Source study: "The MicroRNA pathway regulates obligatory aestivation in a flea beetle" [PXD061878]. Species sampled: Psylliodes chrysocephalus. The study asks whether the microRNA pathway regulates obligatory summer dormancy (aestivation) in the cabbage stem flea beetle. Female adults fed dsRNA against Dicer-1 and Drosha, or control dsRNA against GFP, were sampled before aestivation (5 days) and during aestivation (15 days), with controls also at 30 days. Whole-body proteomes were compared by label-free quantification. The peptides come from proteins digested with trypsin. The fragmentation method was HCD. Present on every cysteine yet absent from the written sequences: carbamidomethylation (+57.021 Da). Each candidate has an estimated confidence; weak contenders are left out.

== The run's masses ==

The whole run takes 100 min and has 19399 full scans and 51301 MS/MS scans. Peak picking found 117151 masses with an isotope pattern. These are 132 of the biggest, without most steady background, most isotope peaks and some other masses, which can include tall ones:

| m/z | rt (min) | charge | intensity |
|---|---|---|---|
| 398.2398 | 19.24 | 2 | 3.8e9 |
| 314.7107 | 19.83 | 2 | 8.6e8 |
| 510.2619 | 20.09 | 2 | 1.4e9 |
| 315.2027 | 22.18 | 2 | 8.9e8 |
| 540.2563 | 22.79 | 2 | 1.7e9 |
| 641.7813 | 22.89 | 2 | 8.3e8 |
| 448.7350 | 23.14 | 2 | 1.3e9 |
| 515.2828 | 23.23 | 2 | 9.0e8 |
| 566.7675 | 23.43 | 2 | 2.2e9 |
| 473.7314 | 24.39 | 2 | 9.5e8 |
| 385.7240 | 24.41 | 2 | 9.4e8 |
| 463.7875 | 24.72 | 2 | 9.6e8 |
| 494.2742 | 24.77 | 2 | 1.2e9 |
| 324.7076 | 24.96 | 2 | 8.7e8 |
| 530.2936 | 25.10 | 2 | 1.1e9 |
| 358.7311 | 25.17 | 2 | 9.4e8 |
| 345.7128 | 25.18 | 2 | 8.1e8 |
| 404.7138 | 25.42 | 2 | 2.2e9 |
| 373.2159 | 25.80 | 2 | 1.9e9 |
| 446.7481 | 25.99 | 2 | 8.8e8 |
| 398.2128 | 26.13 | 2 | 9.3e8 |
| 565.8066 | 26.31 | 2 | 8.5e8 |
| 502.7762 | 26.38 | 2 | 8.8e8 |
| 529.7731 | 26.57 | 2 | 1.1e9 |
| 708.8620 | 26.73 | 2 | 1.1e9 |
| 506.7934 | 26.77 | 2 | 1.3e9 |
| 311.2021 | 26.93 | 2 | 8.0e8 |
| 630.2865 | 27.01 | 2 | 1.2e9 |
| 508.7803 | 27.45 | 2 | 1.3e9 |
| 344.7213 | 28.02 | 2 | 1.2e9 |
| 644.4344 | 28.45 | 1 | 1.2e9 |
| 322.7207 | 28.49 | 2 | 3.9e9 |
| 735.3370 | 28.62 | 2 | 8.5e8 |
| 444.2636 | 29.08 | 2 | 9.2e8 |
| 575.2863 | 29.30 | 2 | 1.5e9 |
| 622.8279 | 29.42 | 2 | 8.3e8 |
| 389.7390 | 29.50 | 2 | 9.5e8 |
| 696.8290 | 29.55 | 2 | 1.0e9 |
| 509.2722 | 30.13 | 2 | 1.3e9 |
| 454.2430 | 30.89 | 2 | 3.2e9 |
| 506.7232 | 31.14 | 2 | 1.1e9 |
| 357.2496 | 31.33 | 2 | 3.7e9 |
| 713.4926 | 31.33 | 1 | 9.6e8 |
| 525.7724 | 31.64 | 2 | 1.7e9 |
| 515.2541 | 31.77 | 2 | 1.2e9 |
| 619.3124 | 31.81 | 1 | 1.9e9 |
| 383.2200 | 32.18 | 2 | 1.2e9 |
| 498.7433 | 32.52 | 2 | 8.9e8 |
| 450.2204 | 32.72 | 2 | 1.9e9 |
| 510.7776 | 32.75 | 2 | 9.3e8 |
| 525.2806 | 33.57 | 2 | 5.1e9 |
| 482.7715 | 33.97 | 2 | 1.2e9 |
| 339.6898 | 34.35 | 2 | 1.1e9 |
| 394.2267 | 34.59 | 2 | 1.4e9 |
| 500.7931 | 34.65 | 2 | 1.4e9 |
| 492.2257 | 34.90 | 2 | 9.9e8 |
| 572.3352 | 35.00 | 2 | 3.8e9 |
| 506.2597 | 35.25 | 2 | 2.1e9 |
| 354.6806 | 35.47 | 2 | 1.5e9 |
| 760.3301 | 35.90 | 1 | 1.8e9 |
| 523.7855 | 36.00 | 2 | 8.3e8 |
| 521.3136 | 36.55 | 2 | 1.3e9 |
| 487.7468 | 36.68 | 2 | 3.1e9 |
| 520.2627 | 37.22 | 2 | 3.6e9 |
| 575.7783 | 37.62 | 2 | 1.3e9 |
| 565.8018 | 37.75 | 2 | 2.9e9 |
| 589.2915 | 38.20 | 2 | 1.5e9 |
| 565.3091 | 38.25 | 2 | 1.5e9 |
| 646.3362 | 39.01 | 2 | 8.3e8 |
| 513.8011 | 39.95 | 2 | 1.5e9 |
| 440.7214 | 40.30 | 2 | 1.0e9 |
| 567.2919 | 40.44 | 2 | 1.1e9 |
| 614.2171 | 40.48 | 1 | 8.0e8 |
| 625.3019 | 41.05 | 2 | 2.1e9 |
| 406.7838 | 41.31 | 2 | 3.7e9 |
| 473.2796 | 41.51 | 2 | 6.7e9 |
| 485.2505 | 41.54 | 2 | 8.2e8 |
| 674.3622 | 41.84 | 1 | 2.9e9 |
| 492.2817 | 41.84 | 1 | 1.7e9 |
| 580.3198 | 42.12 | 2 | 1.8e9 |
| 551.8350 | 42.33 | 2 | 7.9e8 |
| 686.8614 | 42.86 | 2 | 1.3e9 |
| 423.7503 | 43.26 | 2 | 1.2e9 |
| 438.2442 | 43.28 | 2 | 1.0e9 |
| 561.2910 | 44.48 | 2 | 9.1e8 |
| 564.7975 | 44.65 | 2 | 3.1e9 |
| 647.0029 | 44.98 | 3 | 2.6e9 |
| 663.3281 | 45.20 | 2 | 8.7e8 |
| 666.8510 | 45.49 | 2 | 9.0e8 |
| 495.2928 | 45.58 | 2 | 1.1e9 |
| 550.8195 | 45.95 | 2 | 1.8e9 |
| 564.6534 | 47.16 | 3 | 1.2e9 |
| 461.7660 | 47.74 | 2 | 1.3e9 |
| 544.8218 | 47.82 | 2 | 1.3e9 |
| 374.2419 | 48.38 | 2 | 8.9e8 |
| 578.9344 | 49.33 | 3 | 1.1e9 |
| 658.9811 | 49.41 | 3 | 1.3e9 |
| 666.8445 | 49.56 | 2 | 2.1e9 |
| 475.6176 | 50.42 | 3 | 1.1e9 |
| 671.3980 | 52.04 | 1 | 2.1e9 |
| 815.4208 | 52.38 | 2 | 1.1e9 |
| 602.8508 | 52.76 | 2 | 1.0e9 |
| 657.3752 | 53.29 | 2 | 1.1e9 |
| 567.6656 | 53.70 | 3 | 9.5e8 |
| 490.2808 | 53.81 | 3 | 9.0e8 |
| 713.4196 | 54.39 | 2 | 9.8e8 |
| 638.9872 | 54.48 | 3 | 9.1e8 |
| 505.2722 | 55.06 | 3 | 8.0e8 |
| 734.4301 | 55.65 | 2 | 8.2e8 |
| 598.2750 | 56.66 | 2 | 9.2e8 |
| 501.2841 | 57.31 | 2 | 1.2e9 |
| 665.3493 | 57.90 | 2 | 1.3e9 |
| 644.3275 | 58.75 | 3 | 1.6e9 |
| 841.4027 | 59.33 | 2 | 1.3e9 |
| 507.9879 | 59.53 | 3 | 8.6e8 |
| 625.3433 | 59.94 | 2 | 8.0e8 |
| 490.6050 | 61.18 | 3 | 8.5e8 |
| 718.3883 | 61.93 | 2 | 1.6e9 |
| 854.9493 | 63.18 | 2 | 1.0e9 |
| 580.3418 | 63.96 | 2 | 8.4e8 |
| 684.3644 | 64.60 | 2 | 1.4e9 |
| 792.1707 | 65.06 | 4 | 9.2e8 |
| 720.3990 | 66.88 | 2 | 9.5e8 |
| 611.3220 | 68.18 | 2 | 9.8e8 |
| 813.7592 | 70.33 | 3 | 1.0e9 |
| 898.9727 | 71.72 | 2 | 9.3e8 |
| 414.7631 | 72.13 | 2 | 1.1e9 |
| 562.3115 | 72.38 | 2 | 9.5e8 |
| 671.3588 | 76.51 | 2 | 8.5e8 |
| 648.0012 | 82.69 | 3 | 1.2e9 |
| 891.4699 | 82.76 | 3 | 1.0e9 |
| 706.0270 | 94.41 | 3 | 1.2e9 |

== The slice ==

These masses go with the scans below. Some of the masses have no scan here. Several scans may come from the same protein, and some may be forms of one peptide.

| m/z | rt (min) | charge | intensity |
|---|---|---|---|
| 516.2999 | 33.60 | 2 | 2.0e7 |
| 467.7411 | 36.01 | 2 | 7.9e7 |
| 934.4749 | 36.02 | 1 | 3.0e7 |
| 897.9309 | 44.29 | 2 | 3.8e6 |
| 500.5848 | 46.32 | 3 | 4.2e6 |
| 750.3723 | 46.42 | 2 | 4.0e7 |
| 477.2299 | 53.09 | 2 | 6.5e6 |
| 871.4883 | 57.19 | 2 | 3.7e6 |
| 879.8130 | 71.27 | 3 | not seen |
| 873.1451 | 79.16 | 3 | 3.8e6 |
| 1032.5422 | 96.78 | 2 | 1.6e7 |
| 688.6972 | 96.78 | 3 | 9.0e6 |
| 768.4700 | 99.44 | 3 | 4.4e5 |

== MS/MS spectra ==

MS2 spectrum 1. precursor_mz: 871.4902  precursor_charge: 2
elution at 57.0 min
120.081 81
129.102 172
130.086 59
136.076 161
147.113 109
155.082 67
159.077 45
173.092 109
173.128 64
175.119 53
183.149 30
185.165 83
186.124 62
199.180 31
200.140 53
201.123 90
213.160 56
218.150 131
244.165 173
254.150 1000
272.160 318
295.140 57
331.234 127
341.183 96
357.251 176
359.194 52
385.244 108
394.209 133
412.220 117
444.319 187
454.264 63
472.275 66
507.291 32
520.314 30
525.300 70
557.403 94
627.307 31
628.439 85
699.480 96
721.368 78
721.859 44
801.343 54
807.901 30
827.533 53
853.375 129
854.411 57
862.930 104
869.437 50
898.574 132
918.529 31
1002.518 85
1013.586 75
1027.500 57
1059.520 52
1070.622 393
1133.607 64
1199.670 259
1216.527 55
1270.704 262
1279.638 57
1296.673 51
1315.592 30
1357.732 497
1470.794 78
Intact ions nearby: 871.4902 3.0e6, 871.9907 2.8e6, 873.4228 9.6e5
Fragment assignments: {"147.113": "y1 +K", "218.150": "y2 +A", "331.234": "y3 +L", "444.319": "y4 +L", "557.403": "y5 +I", "628.439": "y6 +A", "699.480": "y7 +A", "827.533": "y8 +Q", "898.574": "y9 +A", "1070.622": "y11 +GD", "1199.670": "y12 +E", "1270.704": "y13 +A", "1357.732": "y14 +S", "173.092": "b2 +AT", "272.160": "b3 +V", "385.244": "b4 +I", "472.275": "b5 +S", "129.102": "y1-H2O", "130.086": "y1-NH3", "200.140": "y2-H2O", "201.123": "y2-NH3", "155.082": "b2-H2O", "254.150": "b3-H2O", "454.264": "b5-H2O", "525.300": "b6-H2O", "244.165": "a3", "357.251": "a4", "159.077": "internal SA", "185.165": "internal VI-CO", "213.160": "internal VI"}
Candidate sequences:
#1 ATVISAEGDAQAAILLAK, probability 99%
Protein: Prohibitin (PSYICH_LOCUS6938, A0A9P0CPU5)

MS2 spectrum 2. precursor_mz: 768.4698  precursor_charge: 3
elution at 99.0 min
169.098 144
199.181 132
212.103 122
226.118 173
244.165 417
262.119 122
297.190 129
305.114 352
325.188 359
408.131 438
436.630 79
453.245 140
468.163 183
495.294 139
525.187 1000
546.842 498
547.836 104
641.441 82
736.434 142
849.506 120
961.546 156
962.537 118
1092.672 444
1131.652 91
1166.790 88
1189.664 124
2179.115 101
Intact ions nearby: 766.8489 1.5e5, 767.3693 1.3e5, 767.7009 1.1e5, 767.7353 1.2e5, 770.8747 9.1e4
Fragment assignments: none
Candidate sequences: none found

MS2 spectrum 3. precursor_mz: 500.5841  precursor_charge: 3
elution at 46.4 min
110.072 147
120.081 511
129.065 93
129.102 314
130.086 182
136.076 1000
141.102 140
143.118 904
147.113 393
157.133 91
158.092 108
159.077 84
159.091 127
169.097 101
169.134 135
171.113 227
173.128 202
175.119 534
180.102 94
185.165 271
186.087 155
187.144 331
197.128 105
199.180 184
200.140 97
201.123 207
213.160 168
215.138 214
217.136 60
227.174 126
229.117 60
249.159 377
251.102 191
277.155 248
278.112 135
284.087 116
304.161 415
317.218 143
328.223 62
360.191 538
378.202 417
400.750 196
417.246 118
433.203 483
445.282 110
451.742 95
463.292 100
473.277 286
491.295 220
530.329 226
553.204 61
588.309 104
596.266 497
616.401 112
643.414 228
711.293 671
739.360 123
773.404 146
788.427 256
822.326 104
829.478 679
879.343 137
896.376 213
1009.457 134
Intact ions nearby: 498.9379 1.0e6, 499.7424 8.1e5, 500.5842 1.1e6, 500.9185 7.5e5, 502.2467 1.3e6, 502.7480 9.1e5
Fragment assignments: {"175.119": "y1 +R", "304.161": "y2 +E", "433.203": "y3 +E", "596.266": "y4 +Y", "711.293": "y5 +D", "896.376": "y7 +GQ", "1009.457": "y8 +L", "277.155": "b2 +IY", "378.202": "b3 +T", "158.092": "y1-NH3", "822.326": "y6-NH3", "879.343": "y7-NH3", "360.191": "b3-H2O", "473.277": "b4-H2O", "249.159": "a2", "143.118": "internal LG-CO", "171.113": "internal LG", "186.087": "internal GQ", "187.144": "internal TI-CO", "197.128": "internal TI-H2O", "199.180": "internal IL-CO", "215.138": "internal TI", "227.174": "internal IL", "328.223": "internal TIL", "136.076": "imm(Y)"}
Candidate sequences:
#1 IYTILGQDYEER, probability 99%
Protein: Prohibitin (PSYICH_LOCUS6938, A0A9P0CPU5)

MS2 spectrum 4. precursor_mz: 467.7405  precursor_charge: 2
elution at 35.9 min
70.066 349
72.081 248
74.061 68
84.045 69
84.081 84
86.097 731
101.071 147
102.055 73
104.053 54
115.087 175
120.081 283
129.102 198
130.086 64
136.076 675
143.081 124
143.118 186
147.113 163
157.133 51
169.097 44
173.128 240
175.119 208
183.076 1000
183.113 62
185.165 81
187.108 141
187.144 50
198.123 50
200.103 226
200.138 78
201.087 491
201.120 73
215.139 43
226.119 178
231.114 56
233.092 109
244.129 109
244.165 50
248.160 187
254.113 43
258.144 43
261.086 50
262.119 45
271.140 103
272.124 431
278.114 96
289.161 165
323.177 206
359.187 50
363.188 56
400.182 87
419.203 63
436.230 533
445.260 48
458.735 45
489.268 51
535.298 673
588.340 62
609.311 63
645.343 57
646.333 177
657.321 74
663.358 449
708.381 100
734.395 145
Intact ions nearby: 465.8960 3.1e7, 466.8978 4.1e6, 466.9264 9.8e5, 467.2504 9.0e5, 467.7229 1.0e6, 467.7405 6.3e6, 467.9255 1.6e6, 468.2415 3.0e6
Fragment assignments: {"175.119": "y1 +R", "289.161": "y2 +N", "436.230": "y3 +F", "535.298": "y4 +V", "663.358": "y5 +Q", "734.395": "y6 +A", "201.087": "b2 +[Acetyl]-SA", "272.124": "b3 +A", "400.182": "b4 +Q", "419.203": "y3-NH3", "646.333": "y5-NH3", "359.187": "y6-NH3^2+", "183.076": "b2-H2O", "254.113": "b3-H2O", "102.055": "a1", "244.129": "a3", "458.735": "precursor-H2O^2+", "115.087": "internal AA-CO", "143.081": "internal AA", "200.103": "internal AQ", "262.119": "internal FN", "271.140": "internal AAQ", "72.081": "imm(V)", "84.045": "imm(Q-NH3)", "101.071": "imm(Q)", "120.081": "imm(F)"}
Candidate sequences:
#1 [Acetyl]-SAAQVFNR, probability 99%
Protein: Prohibitin (PSYICH_LOCUS6938, A0A9P0CPU5)

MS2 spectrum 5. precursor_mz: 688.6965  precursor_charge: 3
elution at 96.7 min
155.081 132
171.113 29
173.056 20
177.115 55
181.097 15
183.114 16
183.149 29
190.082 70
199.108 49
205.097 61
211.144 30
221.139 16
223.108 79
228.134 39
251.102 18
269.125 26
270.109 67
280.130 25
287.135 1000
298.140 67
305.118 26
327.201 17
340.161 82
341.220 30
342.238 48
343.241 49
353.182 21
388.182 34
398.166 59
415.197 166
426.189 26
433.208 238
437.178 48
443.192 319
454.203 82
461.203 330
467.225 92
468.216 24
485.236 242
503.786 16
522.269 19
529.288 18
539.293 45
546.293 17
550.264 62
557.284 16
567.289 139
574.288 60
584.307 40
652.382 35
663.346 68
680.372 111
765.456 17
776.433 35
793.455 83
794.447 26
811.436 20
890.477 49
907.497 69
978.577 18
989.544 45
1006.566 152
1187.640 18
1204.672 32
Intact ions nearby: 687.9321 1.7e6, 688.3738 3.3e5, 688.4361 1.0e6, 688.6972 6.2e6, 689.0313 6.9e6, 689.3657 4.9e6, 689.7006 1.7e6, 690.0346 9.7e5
Fragment assignments: {"190.082": "y2 +GN", "287.135": "y3 +P", "388.182": "y4 +T", "485.236": "y5 +P", "584.307": "y6 +V", "811.436": "y8 +LN", "298.140": "b3 +[Gln->pyro-Glu]-QVS", "461.203": "b4 +Y", "574.288": "b5 +L", "173.056": "y2-NH3", "269.125": "y3-H2O", "270.109": "y3-NH3", "467.225": "y5-H2O", "907.497": "y9-NH3", "280.130": "b3-H2O", "443.192": "b4-H2O", "183.114": "a2", "433.208": "a4", "546.293": "a5", "155.081": "internal PG", "171.113": "internal PT-CO", "181.097": "internal PT-H2O", "183.149": "internal LP-CO", "199.108": "internal PT", "211.144": "internal LP", "223.108": "internal SY-CO", "228.134": "internal NL", "251.102": "internal SY", "327.201": "internal LNV", "340.161": "internal PGGQ", "341.220": "internal NLL", "353.182": "internal PTPG", "454.203": "internal PGGQN", "567.289": "internal PGGQNL"}
Candidate sequences:
#1 [Gln->pyro-Glu]-QVSYLPGGQNLLLNVPTPGN, probability 90%
Protein: Prohibitin (PSYICH_LOCUS6938, A0A9P0CPU5)

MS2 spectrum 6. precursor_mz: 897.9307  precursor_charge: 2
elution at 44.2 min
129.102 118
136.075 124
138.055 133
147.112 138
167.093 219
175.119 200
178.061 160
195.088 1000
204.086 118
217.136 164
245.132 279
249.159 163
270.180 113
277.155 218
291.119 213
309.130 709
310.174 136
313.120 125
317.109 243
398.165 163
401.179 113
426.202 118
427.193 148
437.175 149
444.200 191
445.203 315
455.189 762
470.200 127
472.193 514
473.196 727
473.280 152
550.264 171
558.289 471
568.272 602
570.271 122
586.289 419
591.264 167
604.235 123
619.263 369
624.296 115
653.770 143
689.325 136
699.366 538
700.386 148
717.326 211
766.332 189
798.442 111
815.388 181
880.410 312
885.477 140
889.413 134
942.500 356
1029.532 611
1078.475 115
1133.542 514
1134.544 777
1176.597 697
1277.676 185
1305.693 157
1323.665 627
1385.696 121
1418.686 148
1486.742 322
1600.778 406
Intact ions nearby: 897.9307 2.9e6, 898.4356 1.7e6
Fragment assignments: {"175.119": "y1 +R", "473.280": "y4 +LAN", "798.442": "y7 +VPE", "885.477": "y8 +S", "942.500": "y9 +G", "1029.532": "y10 +S", "1176.597": "y11 +F", "1323.665": "y12 +F", "1486.742": "y13 +Y", "1600.778": "y14 +N", "195.088": "b2 +GH", "309.130": "b3 +N", "472.193": "b4 +Y", "619.263": "b5 +F", "766.332": "b6 +F", "291.119": "b3-H2O", "1078.475": "b10-H2O", "167.093": "a2", "444.200": "a4", "591.264": "a5", "889.413": "precursor-NH3^2+", "136.075": "imm(Y)"}
Candidate sequences:
#1 GHNYFFSGSVPELANR, probability 99%
Protein: C-type lectin domain-containing protein (PSYICH_LOCUS6052, A0A9P0CS67)

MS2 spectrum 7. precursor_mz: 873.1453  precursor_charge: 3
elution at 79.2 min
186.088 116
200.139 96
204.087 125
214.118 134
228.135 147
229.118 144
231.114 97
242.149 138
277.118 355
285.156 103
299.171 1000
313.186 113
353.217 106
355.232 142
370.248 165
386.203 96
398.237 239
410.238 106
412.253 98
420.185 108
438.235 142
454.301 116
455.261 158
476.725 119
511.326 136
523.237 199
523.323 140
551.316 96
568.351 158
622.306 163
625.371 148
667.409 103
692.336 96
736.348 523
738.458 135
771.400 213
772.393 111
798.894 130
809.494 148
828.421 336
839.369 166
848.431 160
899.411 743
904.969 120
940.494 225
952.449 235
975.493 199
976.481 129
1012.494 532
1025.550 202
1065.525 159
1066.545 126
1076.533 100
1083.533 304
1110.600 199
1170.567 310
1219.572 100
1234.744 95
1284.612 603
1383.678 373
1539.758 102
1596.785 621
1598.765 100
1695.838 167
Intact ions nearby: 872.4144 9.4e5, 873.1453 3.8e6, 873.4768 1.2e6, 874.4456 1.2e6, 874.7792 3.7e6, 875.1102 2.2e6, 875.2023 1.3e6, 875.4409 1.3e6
Fragment assignments: {"523.237": "y5", "622.306": "y6 +V", "736.348": "y7 +N", "899.411": "y8 +Y", "1012.494": "y9 +L", "1083.533": "y10 +A", "1170.567": "y11 +S", "1284.612": "y12 +N", "1383.678": "y13 +V", "692.336": "y13^2+", "1539.758": "y15 +GV", "1596.785": "y16 +G", "798.894": "y16^2+", "1695.838": "y17 +V", "848.431": "y17^2+", "904.969": "y18^2+ +L", "940.494": "y19^2+ +A", "1025.550": "y21^2+ +GI", "1110.600": "y23^2+ +GL", "299.171": "b3 +IGQ", "398.237": "b4 +V", "455.261": "b5 +G", "568.351": "b6 +L", "625.371": "b7 +G", "738.458": "b8 +I", "809.494": "b9 +A", "1234.744": "b14", "1065.525": "y10-H2O", "438.235": "b5-NH3", "551.316": "b6-NH3", "370.248": "a4", "186.088": "internal GQ", "200.139": "internal QV-CO", "214.118": "internal VN", "228.135": "internal QV", "242.149": "internal GIA", "285.156": "internal GQV", "313.186": "internal VVN", "355.232": "internal LGIA", "386.203": "internal NSAL"}
Candidate sequences:
#1 IGQVGLGIALVGGVVNSALYNVD[Dehydrated]GGHR, probability 80%
#2 none of these, probability 20%
Protein: Prohibitin (PSYICH_LOCUS6938, A0A9P0CPU5), if the peptide is right

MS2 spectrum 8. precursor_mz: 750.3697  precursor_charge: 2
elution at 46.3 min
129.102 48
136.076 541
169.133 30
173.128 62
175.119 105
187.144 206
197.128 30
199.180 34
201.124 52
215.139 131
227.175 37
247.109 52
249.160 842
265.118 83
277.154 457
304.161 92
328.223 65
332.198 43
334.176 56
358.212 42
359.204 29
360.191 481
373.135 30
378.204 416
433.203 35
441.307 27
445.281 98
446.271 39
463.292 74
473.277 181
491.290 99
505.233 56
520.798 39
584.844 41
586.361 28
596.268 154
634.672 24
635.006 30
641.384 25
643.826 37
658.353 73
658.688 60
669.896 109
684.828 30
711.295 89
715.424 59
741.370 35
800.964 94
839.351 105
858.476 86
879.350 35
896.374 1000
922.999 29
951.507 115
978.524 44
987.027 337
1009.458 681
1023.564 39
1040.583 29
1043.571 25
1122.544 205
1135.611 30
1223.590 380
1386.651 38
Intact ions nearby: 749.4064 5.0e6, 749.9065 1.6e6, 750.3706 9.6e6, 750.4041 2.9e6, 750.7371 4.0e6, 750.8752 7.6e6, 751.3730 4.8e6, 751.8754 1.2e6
Same neutral mass as scan 3, at another charge and at about the same time. The peaks in common include scan 3's b3, y1, y2, y3, y4, y5, y7 and y8.
Fragment assignments: {"175.119": "y1 +R", "304.161": "y2 +E", "433.203": "y3 +E", "596.268": "y4 +Y", "711.295": "y5 +D", "839.351": "y6 +Q", "896.374": "y7 +G", "1009.458": "y8 +L", "505.233": "y8^2+", "1122.544": "y9 +I", "1223.590": "y10 +T", "1386.651": "y11 +Y", "277.154": "b2 +IY", "378.204": "b3 +T", "491.290": "b4 +I", "879.350": "y7-NH3", "684.828": "y11-H2O^2+", "360.191": "b3-H2O", "473.277": "b4-H2O", "586.361": "b5-H2O", "249.160": "a2", "463.292": "a4", "741.370": "precursor-H2O^2+", "187.144": "internal TI-CO", "197.128": "internal TI-H2O", "199.180": "internal IL-CO", "215.139": "internal TI", "227.175": "internal IL", "247.109": "internal YT-H2O", "265.118": "internal YT", "328.223": "internal TIL", "136.076": "imm(Y)"}
Candidate sequences:
#1 IYTILGQDYEER, probability 99%
Protein: Prohibitin (PSYICH_LOCUS6938, A0A9P0CPU5)

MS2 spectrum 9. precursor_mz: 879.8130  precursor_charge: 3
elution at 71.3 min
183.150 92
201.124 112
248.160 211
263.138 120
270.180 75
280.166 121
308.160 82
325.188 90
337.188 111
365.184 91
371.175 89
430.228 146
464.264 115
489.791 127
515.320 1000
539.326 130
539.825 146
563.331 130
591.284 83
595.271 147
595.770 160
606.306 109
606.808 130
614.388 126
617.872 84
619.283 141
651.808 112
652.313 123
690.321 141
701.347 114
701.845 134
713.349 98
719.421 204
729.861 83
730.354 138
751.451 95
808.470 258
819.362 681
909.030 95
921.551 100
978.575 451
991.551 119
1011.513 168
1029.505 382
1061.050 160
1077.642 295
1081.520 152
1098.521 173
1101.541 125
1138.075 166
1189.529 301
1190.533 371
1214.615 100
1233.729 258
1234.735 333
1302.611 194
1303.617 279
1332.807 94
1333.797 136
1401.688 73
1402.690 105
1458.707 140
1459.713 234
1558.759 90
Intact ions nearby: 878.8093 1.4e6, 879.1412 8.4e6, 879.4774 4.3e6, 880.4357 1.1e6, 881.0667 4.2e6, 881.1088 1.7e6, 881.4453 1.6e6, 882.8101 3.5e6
Fragment assignments: none
Candidate sequences: not identified

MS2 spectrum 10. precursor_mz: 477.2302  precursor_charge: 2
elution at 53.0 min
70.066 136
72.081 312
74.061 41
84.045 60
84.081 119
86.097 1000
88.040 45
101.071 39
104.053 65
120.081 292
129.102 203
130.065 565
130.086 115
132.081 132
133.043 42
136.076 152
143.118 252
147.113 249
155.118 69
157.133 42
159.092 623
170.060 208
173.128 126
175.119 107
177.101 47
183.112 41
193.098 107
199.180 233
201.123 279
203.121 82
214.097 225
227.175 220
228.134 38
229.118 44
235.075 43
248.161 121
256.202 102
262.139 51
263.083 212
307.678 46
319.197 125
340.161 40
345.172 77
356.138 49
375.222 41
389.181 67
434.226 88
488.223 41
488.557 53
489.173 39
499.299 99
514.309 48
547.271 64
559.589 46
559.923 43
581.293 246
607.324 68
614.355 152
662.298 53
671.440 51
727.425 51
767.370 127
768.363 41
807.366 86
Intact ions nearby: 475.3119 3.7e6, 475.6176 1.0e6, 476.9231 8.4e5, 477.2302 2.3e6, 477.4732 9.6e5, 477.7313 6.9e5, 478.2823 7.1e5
Fragment assignments: {"147.113": "y1 +K", "248.161": "y2 +T", "319.197": "y3 +A", "434.226": "y4 +D", "581.293": "y5 +F", "767.370": "y6 +W", "129.102": "y1-H2O", "130.086": "y1-NH3", "345.172": "a2", "74.061": "imm(T)", "84.081": "imm(K-NH3)", "88.040": "imm(D)", "120.081": "imm(F)", "159.092": "imm(W)"}
Candidate sequences:
#1 WWFDATK, probability 99%
Protein: Spondin-1 (PSYICH_LOCUS11282, A0A9P0D2M9)

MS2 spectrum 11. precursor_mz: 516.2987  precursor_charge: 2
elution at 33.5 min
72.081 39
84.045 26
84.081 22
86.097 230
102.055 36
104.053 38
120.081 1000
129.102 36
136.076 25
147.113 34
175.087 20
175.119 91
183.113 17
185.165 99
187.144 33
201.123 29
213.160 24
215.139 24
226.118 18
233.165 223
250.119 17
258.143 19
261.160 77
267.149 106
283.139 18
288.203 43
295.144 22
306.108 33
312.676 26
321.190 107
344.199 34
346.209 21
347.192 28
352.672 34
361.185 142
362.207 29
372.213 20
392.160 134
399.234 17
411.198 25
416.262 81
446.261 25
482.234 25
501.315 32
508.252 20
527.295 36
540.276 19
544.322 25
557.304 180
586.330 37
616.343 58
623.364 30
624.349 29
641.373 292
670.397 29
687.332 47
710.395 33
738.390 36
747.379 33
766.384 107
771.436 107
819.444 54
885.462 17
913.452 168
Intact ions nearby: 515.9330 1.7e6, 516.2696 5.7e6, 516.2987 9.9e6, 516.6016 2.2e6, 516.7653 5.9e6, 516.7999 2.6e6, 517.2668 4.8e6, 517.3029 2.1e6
Fragment assignments: {"147.113": "y1 +K", "346.209": "y3 +AQ", "557.304": "y5 +PN", "771.436": "y7 +TL", "261.160": "b2 +FL", "362.207": "b3 +T", "129.102": "y1-H2O", "258.143": "y2-NH3", "540.276": "y5-NH3", "344.199": "b3-H2O", "233.165": "a2", "187.144": "internal LT-CO", "215.139": "internal LT", "283.139": "internal PNA", "411.198": "internal PNAQ", "84.045": "imm(Q-NH3)", "84.081": "imm(K-NH3)", "86.097": "imm(L/I)", "120.081": "imm(F)"}
Candidate sequences:
#1 FLTLPNAQK, probability 98%
Protein: C-type lectin domain-containing protein (PSYICH_LOCUS6052, A0A9P0CS67)

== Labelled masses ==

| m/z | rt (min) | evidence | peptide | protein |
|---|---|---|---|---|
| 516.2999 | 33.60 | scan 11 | FLTLPNAQK | C-type lectin domain-containing protein (A0A9P0CS67) |
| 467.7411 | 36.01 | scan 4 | [Acetyl]-SAAQVFNR | Prohibitin (A0A9P0CPU5) |
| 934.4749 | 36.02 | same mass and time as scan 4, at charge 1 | [Acetyl]-SAAQVFNR | Prohibitin (A0A9P0CPU5) |
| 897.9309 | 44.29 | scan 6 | GHNYFFSGSVPELANR | C-type lectin domain-containing protein (A0A9P0CS67) |
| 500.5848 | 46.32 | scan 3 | IYTILGQDYEER | Prohibitin (A0A9P0CPU5) |
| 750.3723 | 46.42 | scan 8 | IYTILGQDYEER | Prohibitin (A0A9P0CPU5) |
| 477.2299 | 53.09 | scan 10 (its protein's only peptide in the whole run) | WWFDATK | Spondin-1 (A0A9P0D2M9) (rests on one peptide) |
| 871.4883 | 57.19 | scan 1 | ATVISAEGDAQAAILLAK | Prohibitin (A0A9P0CPU5) |
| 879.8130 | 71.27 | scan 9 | not assigned | - |
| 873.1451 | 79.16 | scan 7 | IGQVGLGIALVGGVVNSALYNVD[Dehydrated]GGHR (uncertain) | Prohibitin (A0A9P0CPU5), if the peptide is right |
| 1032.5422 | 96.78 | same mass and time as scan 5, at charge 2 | [Gln->pyro-Glu]-QVSYLPGGQNLLLNVPTPGN | Prohibitin (A0A9P0CPU5) |
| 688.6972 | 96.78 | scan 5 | [Gln->pyro-Glu]-QVSYLPGGQNLLLNVPTPGN | Prohibitin (A0A9P0CPU5) |
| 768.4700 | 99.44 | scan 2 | not assigned | - |

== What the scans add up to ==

- Scans 1, 3, 4, 5 and 8: 4 peptides of Prohibitin (PSYICH_LOCUS6938, A0A9P0CPU5). These scans cover residues 2-9, 107-118, 210-227 and 257-276 of its 276 residues. Scan 7 may belong here too.
- Scans 6 and 11: 2 peptides of C-type lectin domain-containing protein (PSYICH_LOCUS6052, A0A9P0CS67). These scans cover residues 35-43 and 55-70 of its 233 residues.